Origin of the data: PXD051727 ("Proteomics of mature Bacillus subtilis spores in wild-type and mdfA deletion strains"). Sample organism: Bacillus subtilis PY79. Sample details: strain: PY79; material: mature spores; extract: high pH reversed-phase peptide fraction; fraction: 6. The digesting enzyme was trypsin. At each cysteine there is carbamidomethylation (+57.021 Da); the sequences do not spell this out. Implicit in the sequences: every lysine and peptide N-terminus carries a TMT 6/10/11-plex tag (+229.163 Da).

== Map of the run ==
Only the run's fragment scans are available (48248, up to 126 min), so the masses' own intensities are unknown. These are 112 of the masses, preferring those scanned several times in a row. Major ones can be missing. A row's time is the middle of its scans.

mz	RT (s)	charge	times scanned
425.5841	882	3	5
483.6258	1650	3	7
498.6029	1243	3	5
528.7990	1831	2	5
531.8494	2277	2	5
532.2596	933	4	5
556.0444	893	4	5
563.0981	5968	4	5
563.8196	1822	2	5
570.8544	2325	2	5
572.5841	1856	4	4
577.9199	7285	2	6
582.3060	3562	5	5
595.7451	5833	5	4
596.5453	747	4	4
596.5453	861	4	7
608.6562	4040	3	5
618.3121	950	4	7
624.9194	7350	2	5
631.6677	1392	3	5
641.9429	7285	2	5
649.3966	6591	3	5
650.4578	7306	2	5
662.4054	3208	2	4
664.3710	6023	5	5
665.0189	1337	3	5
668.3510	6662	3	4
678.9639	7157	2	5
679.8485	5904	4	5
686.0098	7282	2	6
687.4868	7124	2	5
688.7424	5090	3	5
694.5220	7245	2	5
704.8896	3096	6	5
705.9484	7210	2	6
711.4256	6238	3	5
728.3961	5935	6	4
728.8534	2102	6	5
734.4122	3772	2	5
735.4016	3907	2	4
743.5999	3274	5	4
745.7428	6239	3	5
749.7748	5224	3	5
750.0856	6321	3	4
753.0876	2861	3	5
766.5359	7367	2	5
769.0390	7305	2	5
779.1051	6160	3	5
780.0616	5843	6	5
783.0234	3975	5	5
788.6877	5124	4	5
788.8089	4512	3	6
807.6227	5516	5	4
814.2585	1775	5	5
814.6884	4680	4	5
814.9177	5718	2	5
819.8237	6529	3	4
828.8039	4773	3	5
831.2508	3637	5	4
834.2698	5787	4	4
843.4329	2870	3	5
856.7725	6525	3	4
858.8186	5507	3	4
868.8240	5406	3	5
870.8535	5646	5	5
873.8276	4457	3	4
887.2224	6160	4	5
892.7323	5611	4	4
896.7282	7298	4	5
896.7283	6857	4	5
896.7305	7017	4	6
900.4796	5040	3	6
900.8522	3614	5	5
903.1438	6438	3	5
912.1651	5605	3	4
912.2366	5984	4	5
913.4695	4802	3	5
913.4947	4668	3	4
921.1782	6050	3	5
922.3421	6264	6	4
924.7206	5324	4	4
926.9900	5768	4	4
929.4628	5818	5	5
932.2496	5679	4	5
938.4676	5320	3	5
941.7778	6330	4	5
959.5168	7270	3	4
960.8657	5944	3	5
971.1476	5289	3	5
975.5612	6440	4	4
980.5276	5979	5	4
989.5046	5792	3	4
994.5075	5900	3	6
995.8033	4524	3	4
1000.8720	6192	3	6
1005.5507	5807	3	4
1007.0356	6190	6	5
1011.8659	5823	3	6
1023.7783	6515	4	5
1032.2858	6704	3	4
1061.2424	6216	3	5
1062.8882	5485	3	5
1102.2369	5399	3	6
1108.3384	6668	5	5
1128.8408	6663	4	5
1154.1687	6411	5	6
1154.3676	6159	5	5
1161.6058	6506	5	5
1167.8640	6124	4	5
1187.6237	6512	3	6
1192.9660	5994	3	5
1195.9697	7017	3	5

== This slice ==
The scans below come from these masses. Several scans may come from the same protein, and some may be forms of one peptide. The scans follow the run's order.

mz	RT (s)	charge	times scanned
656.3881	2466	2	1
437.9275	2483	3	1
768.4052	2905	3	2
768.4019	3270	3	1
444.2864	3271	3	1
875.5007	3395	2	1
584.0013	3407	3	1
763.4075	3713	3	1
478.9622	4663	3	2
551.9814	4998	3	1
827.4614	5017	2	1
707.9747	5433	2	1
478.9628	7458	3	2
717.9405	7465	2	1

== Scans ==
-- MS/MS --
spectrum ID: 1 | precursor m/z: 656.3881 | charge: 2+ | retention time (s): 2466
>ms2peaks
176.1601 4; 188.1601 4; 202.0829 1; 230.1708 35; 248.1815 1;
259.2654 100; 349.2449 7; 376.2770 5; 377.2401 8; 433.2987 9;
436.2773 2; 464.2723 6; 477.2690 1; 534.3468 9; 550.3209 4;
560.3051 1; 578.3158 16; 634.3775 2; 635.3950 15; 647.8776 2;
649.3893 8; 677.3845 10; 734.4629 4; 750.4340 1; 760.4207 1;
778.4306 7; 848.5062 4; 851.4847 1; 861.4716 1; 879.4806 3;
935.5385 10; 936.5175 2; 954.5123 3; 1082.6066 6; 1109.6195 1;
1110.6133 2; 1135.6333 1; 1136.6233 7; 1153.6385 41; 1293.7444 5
Putative peptide: FSNVTTGK
Probability correct: 99%
Other candidates: n/a
Source protein: CTP synthase (pyrG, P13242)
Peak labels:
* 230.1708 = whole tag
* 349.2449 = a1
* 376.2770 = y1
* 377.2401 = b1
* 433.2987 = y2
* 436.2773 = a2
* 464.2723 = b2
* 534.3468 = y3
* 550.3209 = a3
* 560.3051 = b3-18
* 578.3158 = b3
* 635.3950 = y4
* 647.8776 = p-17^2
* 649.3893 = a4
* 677.3845 = b4
* 734.4629 = y5
* 750.4340 = a5
* 760.4207 = b5-18
* 778.4306 = b5
* 848.5062 = y6
* 851.4847 = a6
* 861.4716 = b6-18
* 879.4806 = b6
* 935.5385 = y7

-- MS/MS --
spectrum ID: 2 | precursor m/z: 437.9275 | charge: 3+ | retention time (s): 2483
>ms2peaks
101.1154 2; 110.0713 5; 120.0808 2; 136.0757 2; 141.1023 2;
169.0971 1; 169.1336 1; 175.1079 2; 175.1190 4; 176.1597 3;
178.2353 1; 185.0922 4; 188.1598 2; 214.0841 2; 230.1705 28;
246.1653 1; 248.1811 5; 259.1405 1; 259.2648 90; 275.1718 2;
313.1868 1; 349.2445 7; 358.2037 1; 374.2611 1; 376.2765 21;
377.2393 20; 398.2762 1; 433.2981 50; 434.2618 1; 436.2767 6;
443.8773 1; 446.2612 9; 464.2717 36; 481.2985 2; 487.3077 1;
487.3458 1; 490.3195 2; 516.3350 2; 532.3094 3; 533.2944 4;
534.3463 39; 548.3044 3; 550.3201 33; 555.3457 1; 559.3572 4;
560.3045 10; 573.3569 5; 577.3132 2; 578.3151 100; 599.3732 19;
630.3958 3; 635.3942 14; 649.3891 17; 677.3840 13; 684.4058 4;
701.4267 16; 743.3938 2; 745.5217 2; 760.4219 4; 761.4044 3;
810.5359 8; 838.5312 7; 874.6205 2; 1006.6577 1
Same neutral mass as scan 1, in a different charge state and at about the same time. Shared peaks include that scan's b1, b2, b3, b4, y1, y2, y3 and y4.
Putative peptide: FSNVTTGK
Probability correct: 99%
Other candidates: n/a
Source protein: CTP synthase (pyrG, P13242)
Peak labels:
* 120.0808 = immonium F
* 230.1705 = whole tag
* 349.2445 = a1
* 376.2765 = y1
* 377.2393 = b1
* 433.2981 = y2
* 436.2767 = a2
* 446.2612 = b2-18
* 464.2717 = b2
* 516.3350 = y3-18
* 534.3463 = y3
* 550.3201 = a3
* 560.3045 = b3-18
* 578.3151 = b3
* 635.3942 = y4
* 649.3891 = a4
* 677.3840 = b4
* 760.4219 = b5-18
* 761.4044 = b5-17

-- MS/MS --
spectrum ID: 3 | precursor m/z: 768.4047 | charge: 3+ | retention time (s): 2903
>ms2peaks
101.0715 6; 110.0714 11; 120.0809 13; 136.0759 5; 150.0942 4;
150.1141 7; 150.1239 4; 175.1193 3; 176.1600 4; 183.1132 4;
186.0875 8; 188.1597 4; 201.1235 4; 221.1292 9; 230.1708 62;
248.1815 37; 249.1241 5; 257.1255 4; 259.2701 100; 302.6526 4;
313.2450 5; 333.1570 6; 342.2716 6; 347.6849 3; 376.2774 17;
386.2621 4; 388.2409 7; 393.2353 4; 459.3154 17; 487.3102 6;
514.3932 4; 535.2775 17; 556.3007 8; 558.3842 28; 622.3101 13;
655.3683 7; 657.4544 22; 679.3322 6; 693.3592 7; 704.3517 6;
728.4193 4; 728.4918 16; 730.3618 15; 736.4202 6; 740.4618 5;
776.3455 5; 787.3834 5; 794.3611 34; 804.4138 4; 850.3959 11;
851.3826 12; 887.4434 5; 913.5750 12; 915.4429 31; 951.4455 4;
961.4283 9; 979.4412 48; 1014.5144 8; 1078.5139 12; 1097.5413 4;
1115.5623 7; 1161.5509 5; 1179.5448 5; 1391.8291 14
Putative peptide: SAM(+15.99)SGDGQVTFGQAVVM(+15.99)K
Probability correct: 90%
Other candidates: n/a
Source protein: ATP-dependent protease subunit ClpQ (clpQ, P39070)
Peak labels:
* 101.0715 = immonium Q
* 120.0809 = immonium F
* 230.1708 = whole tag
* 257.1255 = internal GQA
* 333.1570 = internal FGQ
* 376.2774 = y1
* 388.2409 = b2
* 459.3154 = y2-64
* 535.2775 = b3
* 558.3842 = y3-64
* 622.3101 = b4
* 657.4544 = y4-64
* 679.3322 = b5
* 728.4918 = y5-64
* 730.3618 = b6-64
* 776.3455 = b6-18
* 787.3834 = b7-64
* 794.3611 = b6
* 851.3826 = b7
* 913.5750 = y7-64
* 915.4429 = b8-64
* 951.4455 = a8
* 961.4283 = b8-18
* 979.4412 = b8
* 1014.5144 = b9-64
* 1078.5139 = b9
* 1115.5623 = b10-64
* 1161.5509 = b10-18

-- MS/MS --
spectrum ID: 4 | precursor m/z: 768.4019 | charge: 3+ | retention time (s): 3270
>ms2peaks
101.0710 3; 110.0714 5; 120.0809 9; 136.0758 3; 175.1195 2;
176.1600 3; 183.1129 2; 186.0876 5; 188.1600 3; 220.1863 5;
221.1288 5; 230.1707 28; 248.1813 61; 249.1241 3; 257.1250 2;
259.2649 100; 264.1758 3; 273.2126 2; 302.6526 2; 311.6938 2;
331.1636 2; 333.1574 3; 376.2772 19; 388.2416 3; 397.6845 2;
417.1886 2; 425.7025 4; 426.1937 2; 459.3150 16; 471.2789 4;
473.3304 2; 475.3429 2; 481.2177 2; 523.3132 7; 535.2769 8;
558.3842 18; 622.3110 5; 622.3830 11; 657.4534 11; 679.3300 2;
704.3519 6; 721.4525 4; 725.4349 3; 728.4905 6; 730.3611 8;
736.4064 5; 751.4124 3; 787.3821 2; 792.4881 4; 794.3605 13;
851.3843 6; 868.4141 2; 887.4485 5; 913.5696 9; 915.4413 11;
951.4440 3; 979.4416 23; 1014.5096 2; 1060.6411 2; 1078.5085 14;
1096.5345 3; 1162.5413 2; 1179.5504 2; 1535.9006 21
The same precursor as scan 3, but 6 min later. The peaks in common include that scan's b3, b4, b5, b6, b7, b8, b9 and y1.
Putative peptide: SAM(+15.99)SGDGQVTFGQAVVM(+15.99)K
Probability correct: 90%
Other candidates: n/a
Source protein: ATP-dependent protease subunit ClpQ (clpQ, P39070)
Peak labels:
* 101.0710 = immonium Q
* 120.0809 = immonium F
* 230.1707 = whole tag
* 257.1250 = internal GQA
* 311.6938 = y3^2
* 333.1574 = internal FGQ
* 376.2772 = y1
* 388.2416 = b2
* 459.3150 = y2-64
* 471.2789 = b3-64
* 523.3132 = y2
* 535.2769 = b3
* 558.3842 = y3-64
* 622.3110 = b4
* 622.3830 = y3
* 657.4534 = y4-64
* 679.3300 = b5
* 721.4525 = y4
* 728.4905 = y5-64
* 730.3611 = b6-64
* 787.3821 = b7-64
* 792.4881 = y5
* 794.3605 = b6
* 851.3843 = b7
* 913.5696 = y7-64
* 915.4413 = b8-64
* 951.4440 = a8
* 979.4416 = b8
* 1014.5096 = b9-64
* 1060.6411 = y8-64
* 1078.5085 = b9
* 1162.5413 = b10-17
* 1179.5504 = b10

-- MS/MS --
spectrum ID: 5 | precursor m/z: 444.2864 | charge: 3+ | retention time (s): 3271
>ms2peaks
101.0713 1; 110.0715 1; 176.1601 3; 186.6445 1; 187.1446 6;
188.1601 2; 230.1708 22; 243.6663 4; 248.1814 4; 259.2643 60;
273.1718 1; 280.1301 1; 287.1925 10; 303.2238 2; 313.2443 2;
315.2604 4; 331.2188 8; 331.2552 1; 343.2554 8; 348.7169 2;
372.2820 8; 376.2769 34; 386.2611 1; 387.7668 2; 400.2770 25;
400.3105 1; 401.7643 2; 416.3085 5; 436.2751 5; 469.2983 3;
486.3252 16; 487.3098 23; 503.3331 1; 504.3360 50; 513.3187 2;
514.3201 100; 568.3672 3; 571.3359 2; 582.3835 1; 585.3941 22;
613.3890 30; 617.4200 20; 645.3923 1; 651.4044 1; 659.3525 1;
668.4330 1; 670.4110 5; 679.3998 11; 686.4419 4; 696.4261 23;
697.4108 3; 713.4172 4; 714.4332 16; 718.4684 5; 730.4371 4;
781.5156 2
Putative peptide: GLNVTIQK
Probability correct: 99%
Other candidates: n/a
Source protein: CTP synthase (pyrG, P13242)
Peak labels:
* 101.0713 = immonium Q
* 230.1708 = whole tag
* 287.1925 = b1
* 372.2820 = a2
* 376.2769 = y1
* 400.2770 = b2
* 486.3252 = a3
* 487.3098 = y2-17
* 504.3360 = y2
* 514.3201 = b3
* 585.3941 = a4
* 613.3890 = b4
* 617.4200 = y3
* 686.4419 = a5
* 696.4261 = b5-18
* 697.4108 = b5-17
* 714.4332 = b5
* 718.4684 = y4

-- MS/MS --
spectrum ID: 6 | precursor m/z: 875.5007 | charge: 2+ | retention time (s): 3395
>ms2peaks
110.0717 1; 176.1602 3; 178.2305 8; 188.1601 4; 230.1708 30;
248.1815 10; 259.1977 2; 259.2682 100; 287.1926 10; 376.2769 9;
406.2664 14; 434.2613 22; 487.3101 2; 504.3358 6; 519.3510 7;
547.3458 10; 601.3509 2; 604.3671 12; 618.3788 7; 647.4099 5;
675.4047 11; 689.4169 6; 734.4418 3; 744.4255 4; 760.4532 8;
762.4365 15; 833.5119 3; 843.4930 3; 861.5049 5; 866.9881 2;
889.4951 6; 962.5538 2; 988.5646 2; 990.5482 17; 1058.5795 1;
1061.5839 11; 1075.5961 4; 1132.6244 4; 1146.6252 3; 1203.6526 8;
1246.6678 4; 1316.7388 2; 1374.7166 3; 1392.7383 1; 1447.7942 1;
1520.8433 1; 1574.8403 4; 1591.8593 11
Putative peptide: GFIGASVEAANQK
Probability correct: 99%
Other candidates: n/a
Source protein: CTP synthase (pyrG, P13242)
Peak labels:
* 230.1708 = whole tag
* 259.1977 = a1
* 287.1926 = b1
* 376.2769 = y1
* 406.2664 = a2
* 434.2613 = b2
* 487.3101 = y2-17
* 504.3358 = y2
* 519.3510 = a3
* 547.3458 = b3
* 601.3509 = y3-17
* 604.3671 = b4
* 618.3788 = y3
* 647.4099 = a5
* 675.4047 = b5
* 689.4169 = y4
* 734.4418 = a6
* 744.4255 = b6-18
* 760.4532 = y5
* 762.4365 = b6
* 833.5119 = a7
* 843.4930 = b7-18
* 861.5049 = b7
* 866.9881 = p-17^2
* 889.4951 = y6
* 962.5538 = a8
* 988.5646 = y7
* 990.5482 = b8
* 1058.5795 = y8-17
* 1061.5839 = b9
* 1075.5961 = y8
* 1132.6244 = b10
* 1146.6252 = y9
* 1203.6526 = y10
* 1246.6678 = b11
* 1316.7388 = y11
* 1374.7166 = b12

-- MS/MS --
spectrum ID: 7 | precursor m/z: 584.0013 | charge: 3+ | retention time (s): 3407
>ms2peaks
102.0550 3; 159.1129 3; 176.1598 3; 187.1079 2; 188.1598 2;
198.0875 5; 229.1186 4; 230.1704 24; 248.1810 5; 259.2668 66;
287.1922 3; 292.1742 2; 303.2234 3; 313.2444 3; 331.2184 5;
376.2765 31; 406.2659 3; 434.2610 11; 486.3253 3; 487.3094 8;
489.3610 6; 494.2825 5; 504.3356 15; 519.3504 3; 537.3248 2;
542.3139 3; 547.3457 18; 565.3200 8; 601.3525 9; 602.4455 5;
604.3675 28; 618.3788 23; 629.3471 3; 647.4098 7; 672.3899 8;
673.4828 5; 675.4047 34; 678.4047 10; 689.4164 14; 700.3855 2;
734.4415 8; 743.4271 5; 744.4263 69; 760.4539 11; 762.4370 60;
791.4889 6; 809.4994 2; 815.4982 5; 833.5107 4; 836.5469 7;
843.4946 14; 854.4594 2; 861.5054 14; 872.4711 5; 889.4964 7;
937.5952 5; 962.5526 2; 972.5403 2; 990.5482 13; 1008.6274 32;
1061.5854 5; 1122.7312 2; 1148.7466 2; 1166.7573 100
The same neutral mass as scan 6, at another charge and at about the same time. The peaks in common include that scan's b8, b9, y1, y2, y3, y4, y5 and y6.
Putative peptide: GFIGASVEAANQK
Probability correct: 99%
Other candidates: n/a
Source protein: CTP synthase (pyrG, P13242)
Peak labels:
* 102.0550 = immonium E
* 159.1129 = internal SV-28
* 187.1079 = internal SV
* 229.1186 = internal VE
* 230.1704 = whole tag
* 287.1922 = b1
* 376.2765 = y1
* 406.2659 = a2
* 434.2610 = b2
* 486.3253 = y2-18
* 487.3094 = y2-17
* 504.3356 = y2
* 519.3504 = a3
* 547.3457 = b3
* 601.3525 = y3-17
* 604.3675 = b4
* 618.3788 = y3
* 647.4098 = a5
* 672.3899 = y4-17
* 675.4047 = b5
* 689.4164 = y4
* 734.4415 = a6
* 743.4271 = y5-17
* 744.4263 = b6-18
* 760.4539 = y5
* 762.4370 = b6
* 833.5107 = a7
* 843.4946 = b7-18
* 861.5054 = b7
* 872.4711 = y6-17
* 889.4964 = y6
* 962.5526 = a8
* 972.5403 = b8-18
* 990.5482 = b8
* 1061.5854 = b9

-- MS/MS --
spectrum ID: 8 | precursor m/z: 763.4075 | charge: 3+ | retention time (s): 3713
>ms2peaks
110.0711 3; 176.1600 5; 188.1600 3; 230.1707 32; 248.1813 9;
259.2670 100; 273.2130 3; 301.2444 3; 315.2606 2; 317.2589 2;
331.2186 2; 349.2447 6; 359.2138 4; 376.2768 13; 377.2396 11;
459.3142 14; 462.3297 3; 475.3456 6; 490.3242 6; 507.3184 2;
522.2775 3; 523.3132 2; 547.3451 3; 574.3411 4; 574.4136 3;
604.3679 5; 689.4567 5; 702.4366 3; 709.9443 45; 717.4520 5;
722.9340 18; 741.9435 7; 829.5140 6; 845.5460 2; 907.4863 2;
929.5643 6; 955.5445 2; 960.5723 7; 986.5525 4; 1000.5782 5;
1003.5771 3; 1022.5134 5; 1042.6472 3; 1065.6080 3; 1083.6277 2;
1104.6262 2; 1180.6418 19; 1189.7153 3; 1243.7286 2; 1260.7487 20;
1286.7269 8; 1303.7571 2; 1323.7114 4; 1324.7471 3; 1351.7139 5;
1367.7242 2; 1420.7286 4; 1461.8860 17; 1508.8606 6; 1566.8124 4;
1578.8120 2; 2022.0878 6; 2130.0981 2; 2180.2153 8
Putative peptide: not identified

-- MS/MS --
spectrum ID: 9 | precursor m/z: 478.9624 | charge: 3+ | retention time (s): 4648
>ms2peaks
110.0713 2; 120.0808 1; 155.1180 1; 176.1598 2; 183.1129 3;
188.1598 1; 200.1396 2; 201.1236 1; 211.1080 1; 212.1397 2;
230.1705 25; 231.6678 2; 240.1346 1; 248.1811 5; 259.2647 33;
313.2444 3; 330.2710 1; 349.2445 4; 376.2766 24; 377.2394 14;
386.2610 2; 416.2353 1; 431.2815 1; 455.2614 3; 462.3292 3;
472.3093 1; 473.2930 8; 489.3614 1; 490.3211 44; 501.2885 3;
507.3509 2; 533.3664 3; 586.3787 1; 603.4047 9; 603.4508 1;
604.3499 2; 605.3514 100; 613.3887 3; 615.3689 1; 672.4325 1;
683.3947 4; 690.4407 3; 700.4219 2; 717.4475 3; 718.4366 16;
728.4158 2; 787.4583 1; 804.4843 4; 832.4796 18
Putative peptide: FIDINLNK
Probability correct: 99%
Other candidates: n/a
Source protein: CTP synthase (pyrG, P13242)
Peak labels:
* 120.0808 = immonium F
* 230.1705 = whole tag
* 349.2445 = a1
* 376.2766 = y1
* 377.2394 = b1
* 455.2614 = internal INLN
* 462.3292 = a2
* 472.3093 = b2-18
* 473.2930 = p-17^3
* 490.3211 = b2
* 586.3787 = y3-17
* 603.4047 = y3
* 605.3514 = b3
* 690.4407 = a4
* 700.4219 = b4-18
* 717.4475 = y4
* 718.4366 = b4
* 804.4843 = a5
* 832.4796 = b5

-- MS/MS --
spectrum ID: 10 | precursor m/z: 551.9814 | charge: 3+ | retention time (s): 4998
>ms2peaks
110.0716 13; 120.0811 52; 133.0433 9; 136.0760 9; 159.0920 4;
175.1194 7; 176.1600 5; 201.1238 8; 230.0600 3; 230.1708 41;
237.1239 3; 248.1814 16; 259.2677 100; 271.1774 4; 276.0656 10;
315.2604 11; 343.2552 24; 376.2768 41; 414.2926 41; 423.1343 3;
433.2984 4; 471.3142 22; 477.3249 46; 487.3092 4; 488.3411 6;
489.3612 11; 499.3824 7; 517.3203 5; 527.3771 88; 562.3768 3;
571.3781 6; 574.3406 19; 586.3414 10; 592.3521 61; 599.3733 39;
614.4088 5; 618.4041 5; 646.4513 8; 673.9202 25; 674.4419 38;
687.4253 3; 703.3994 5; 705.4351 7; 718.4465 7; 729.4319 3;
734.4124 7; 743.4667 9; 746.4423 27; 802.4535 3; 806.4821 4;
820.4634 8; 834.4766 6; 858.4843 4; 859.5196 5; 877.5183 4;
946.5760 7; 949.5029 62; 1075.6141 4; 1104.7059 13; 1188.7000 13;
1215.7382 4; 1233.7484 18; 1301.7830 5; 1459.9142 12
Putative peptide: IALFCDIDTK
Probability correct: 99%
Other candidates: n/a
Source protein: CTP synthase (pyrG, P13242)
Peak labels:
* 120.0811 = immonium F
* 133.0433 = immonium C(cam)
* 230.1708 = whole tag
* 276.0656 = internal CD
* 315.2604 = a1
* 343.2552 = b1
* 376.2768 = y1
* 414.2926 = b2
* 423.1343 = internal FCD
* 477.3249 = y2
* 499.3824 = a3
* 527.3771 = b3
* 574.3406 = y3-18
* 592.3521 = y3
* 646.4513 = a4
* 674.4419 = b4
* 687.4253 = y4-18
* 705.4351 = y4
* 802.4535 = y5-18
* 806.4821 = a5
* 820.4634 = y5
* 834.4766 = b5
* 949.5029 = b6

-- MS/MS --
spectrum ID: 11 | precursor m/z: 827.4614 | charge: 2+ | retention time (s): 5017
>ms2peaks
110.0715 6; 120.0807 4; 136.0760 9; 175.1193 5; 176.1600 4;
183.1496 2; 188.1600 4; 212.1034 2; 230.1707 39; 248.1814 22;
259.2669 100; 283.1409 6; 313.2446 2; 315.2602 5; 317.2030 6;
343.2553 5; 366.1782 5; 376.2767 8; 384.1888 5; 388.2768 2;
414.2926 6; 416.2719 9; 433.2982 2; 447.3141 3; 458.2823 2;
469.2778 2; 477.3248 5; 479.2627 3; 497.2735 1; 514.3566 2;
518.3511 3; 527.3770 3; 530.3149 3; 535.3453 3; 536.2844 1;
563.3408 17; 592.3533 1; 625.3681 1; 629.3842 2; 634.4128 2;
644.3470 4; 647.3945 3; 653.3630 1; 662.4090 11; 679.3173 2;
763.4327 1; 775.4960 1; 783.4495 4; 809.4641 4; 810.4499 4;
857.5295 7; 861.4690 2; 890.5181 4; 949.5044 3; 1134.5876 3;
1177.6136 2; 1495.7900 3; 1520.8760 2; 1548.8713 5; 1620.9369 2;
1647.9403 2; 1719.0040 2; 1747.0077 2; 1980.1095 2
Same neutral mass as scan 10, in a different charge state and at about the same time. Recurring here: that scan's b1, b2, b3, b6, y1, y2 and y3.
Putative peptide: IALFCDIDTK
Probability correct: 90%
Other candidates: n/a
Source protein: CTP synthase (pyrG, P13242)
Peak labels:
* 120.0807 = immonium F
* 230.1707 = whole tag
* 315.2602 = a1
* 343.2553 = b1
* 376.2767 = y1
* 414.2926 = b2
* 477.3248 = y2
* 527.3770 = b3
* 592.3533 = y3
* 949.5044 = b6
* 1177.6136 = b8

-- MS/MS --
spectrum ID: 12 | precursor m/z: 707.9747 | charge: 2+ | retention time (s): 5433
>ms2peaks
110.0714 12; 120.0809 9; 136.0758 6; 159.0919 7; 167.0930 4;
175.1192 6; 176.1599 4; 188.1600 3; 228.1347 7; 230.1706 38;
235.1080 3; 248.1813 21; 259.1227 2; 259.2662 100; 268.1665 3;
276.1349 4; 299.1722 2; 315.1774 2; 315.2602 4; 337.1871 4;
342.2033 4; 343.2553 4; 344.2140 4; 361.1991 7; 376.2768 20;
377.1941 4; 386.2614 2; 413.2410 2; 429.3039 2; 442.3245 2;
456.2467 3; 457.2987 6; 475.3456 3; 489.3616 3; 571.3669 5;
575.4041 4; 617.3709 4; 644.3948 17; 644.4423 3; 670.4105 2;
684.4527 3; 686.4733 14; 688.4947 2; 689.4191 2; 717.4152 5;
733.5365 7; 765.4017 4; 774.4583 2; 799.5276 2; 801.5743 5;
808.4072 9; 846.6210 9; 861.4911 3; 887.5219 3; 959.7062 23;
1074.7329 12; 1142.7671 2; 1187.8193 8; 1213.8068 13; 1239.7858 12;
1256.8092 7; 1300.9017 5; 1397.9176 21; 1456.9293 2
Putative peptide: LVEIIELK
Probability correct: 90%
Other candidates: n/a
Source protein: CTP synthase (pyrG, P13242)
Peak labels:
* 230.1706 = whole tag
* 315.2602 = a1
* 343.2553 = b1
* 376.2768 = y1
* 442.3245 = b2
* 489.3616 = y2
* 571.3669 = b3
* 684.4527 = b4

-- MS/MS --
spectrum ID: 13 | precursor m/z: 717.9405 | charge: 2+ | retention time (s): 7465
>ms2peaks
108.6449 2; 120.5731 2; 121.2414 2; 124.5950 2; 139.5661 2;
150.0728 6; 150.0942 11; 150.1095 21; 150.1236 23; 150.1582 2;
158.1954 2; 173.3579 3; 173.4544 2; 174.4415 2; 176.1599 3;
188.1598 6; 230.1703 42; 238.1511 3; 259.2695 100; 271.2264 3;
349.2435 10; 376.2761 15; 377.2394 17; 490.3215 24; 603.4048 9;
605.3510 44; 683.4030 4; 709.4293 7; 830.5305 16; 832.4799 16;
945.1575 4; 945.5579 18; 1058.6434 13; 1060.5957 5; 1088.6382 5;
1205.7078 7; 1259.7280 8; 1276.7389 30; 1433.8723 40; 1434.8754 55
The same neutral mass as scan 9, in a different charge state, but 47 min later. Recurring here: scan 9's b1, b2, b3, b5, y1 and y3.
Putative peptide: FIDINLNK
Probability correct: 99%
Other candidates: n/a
Source protein: CTP synthase (pyrG, P13242)
Peak labels:
* 230.1703 = whole tag
* 349.2435 = a1
* 376.2761 = y1
* 377.2394 = b1
* 490.3215 = b2
* 603.4048 = y3
* 605.3510 = b3
* 709.4293 = p-17^2
* 830.5305 = y5
* 832.4799 = b5
* 945.5579 = b6
* 1058.6434 = y7
* 1434.8754 = p

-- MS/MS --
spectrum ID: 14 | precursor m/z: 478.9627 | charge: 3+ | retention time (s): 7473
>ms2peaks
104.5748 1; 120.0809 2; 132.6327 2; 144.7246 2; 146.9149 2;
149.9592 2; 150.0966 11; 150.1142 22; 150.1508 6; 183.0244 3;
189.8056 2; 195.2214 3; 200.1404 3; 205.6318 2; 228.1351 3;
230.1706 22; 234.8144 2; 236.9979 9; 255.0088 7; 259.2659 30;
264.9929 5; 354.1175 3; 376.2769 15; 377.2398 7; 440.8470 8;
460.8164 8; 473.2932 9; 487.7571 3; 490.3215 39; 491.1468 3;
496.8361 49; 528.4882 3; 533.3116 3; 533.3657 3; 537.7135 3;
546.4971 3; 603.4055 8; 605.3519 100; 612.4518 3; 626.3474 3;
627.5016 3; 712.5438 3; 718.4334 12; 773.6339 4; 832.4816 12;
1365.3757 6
The same neutral mass as scan 13, at another charge and at about the same time. Shared peaks include that scan's b1, b2, b3, b5, y1 and y3.
Putative peptide: FIDINLNK
Probability correct: 99%
Other candidates: n/a
Source protein: CTP synthase (pyrG, P13242)
Peak labels:
* 120.0809 = immonium F
* 200.1404 = internal IN-28
* 228.1351 = internal IN
* 230.1706 = whole tag
* 376.2769 = y1
* 377.2398 = b1
* 473.2932 = p-17^3
* 490.3215 = b2
* 603.4055 = y3
* 605.3519 = b3
* 718.4334 = b4
* 832.4816 = b5

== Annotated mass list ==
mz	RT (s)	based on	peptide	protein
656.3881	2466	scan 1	FSNVTTGK	pyrG
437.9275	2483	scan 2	FSNVTTGK	pyrG
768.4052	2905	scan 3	SAM(+15.99)SGDGQVTFGQAVVM(+15.99)K	clpQ
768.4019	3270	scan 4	SAM(+15.99)SGDGQVTFGQAVVM(+15.99)K	clpQ
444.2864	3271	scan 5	GLNVTIQK	pyrG
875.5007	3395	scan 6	GFIGASVEAANQK	pyrG
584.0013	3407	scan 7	GFIGASVEAANQK	pyrG
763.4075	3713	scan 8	unknown	-
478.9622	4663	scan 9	FIDINLNK	pyrG
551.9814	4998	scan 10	IALFCDIDTK	pyrG
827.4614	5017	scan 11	IALFCDIDTK	pyrG
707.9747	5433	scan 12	LVEIIELK	pyrG
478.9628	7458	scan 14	FIDINLNK	pyrG
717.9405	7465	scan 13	FIDINLNK	pyrG

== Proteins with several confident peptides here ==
- Scans 1, 2, 5, 6, 7, 9, 10, 11, 12, 13 and 14: 6 peptides of CTP synthase (pyrG, P13242). These scans cover residues 32-39, 78-93, 225-234, 489-496 and 523-535 of its 535 residues.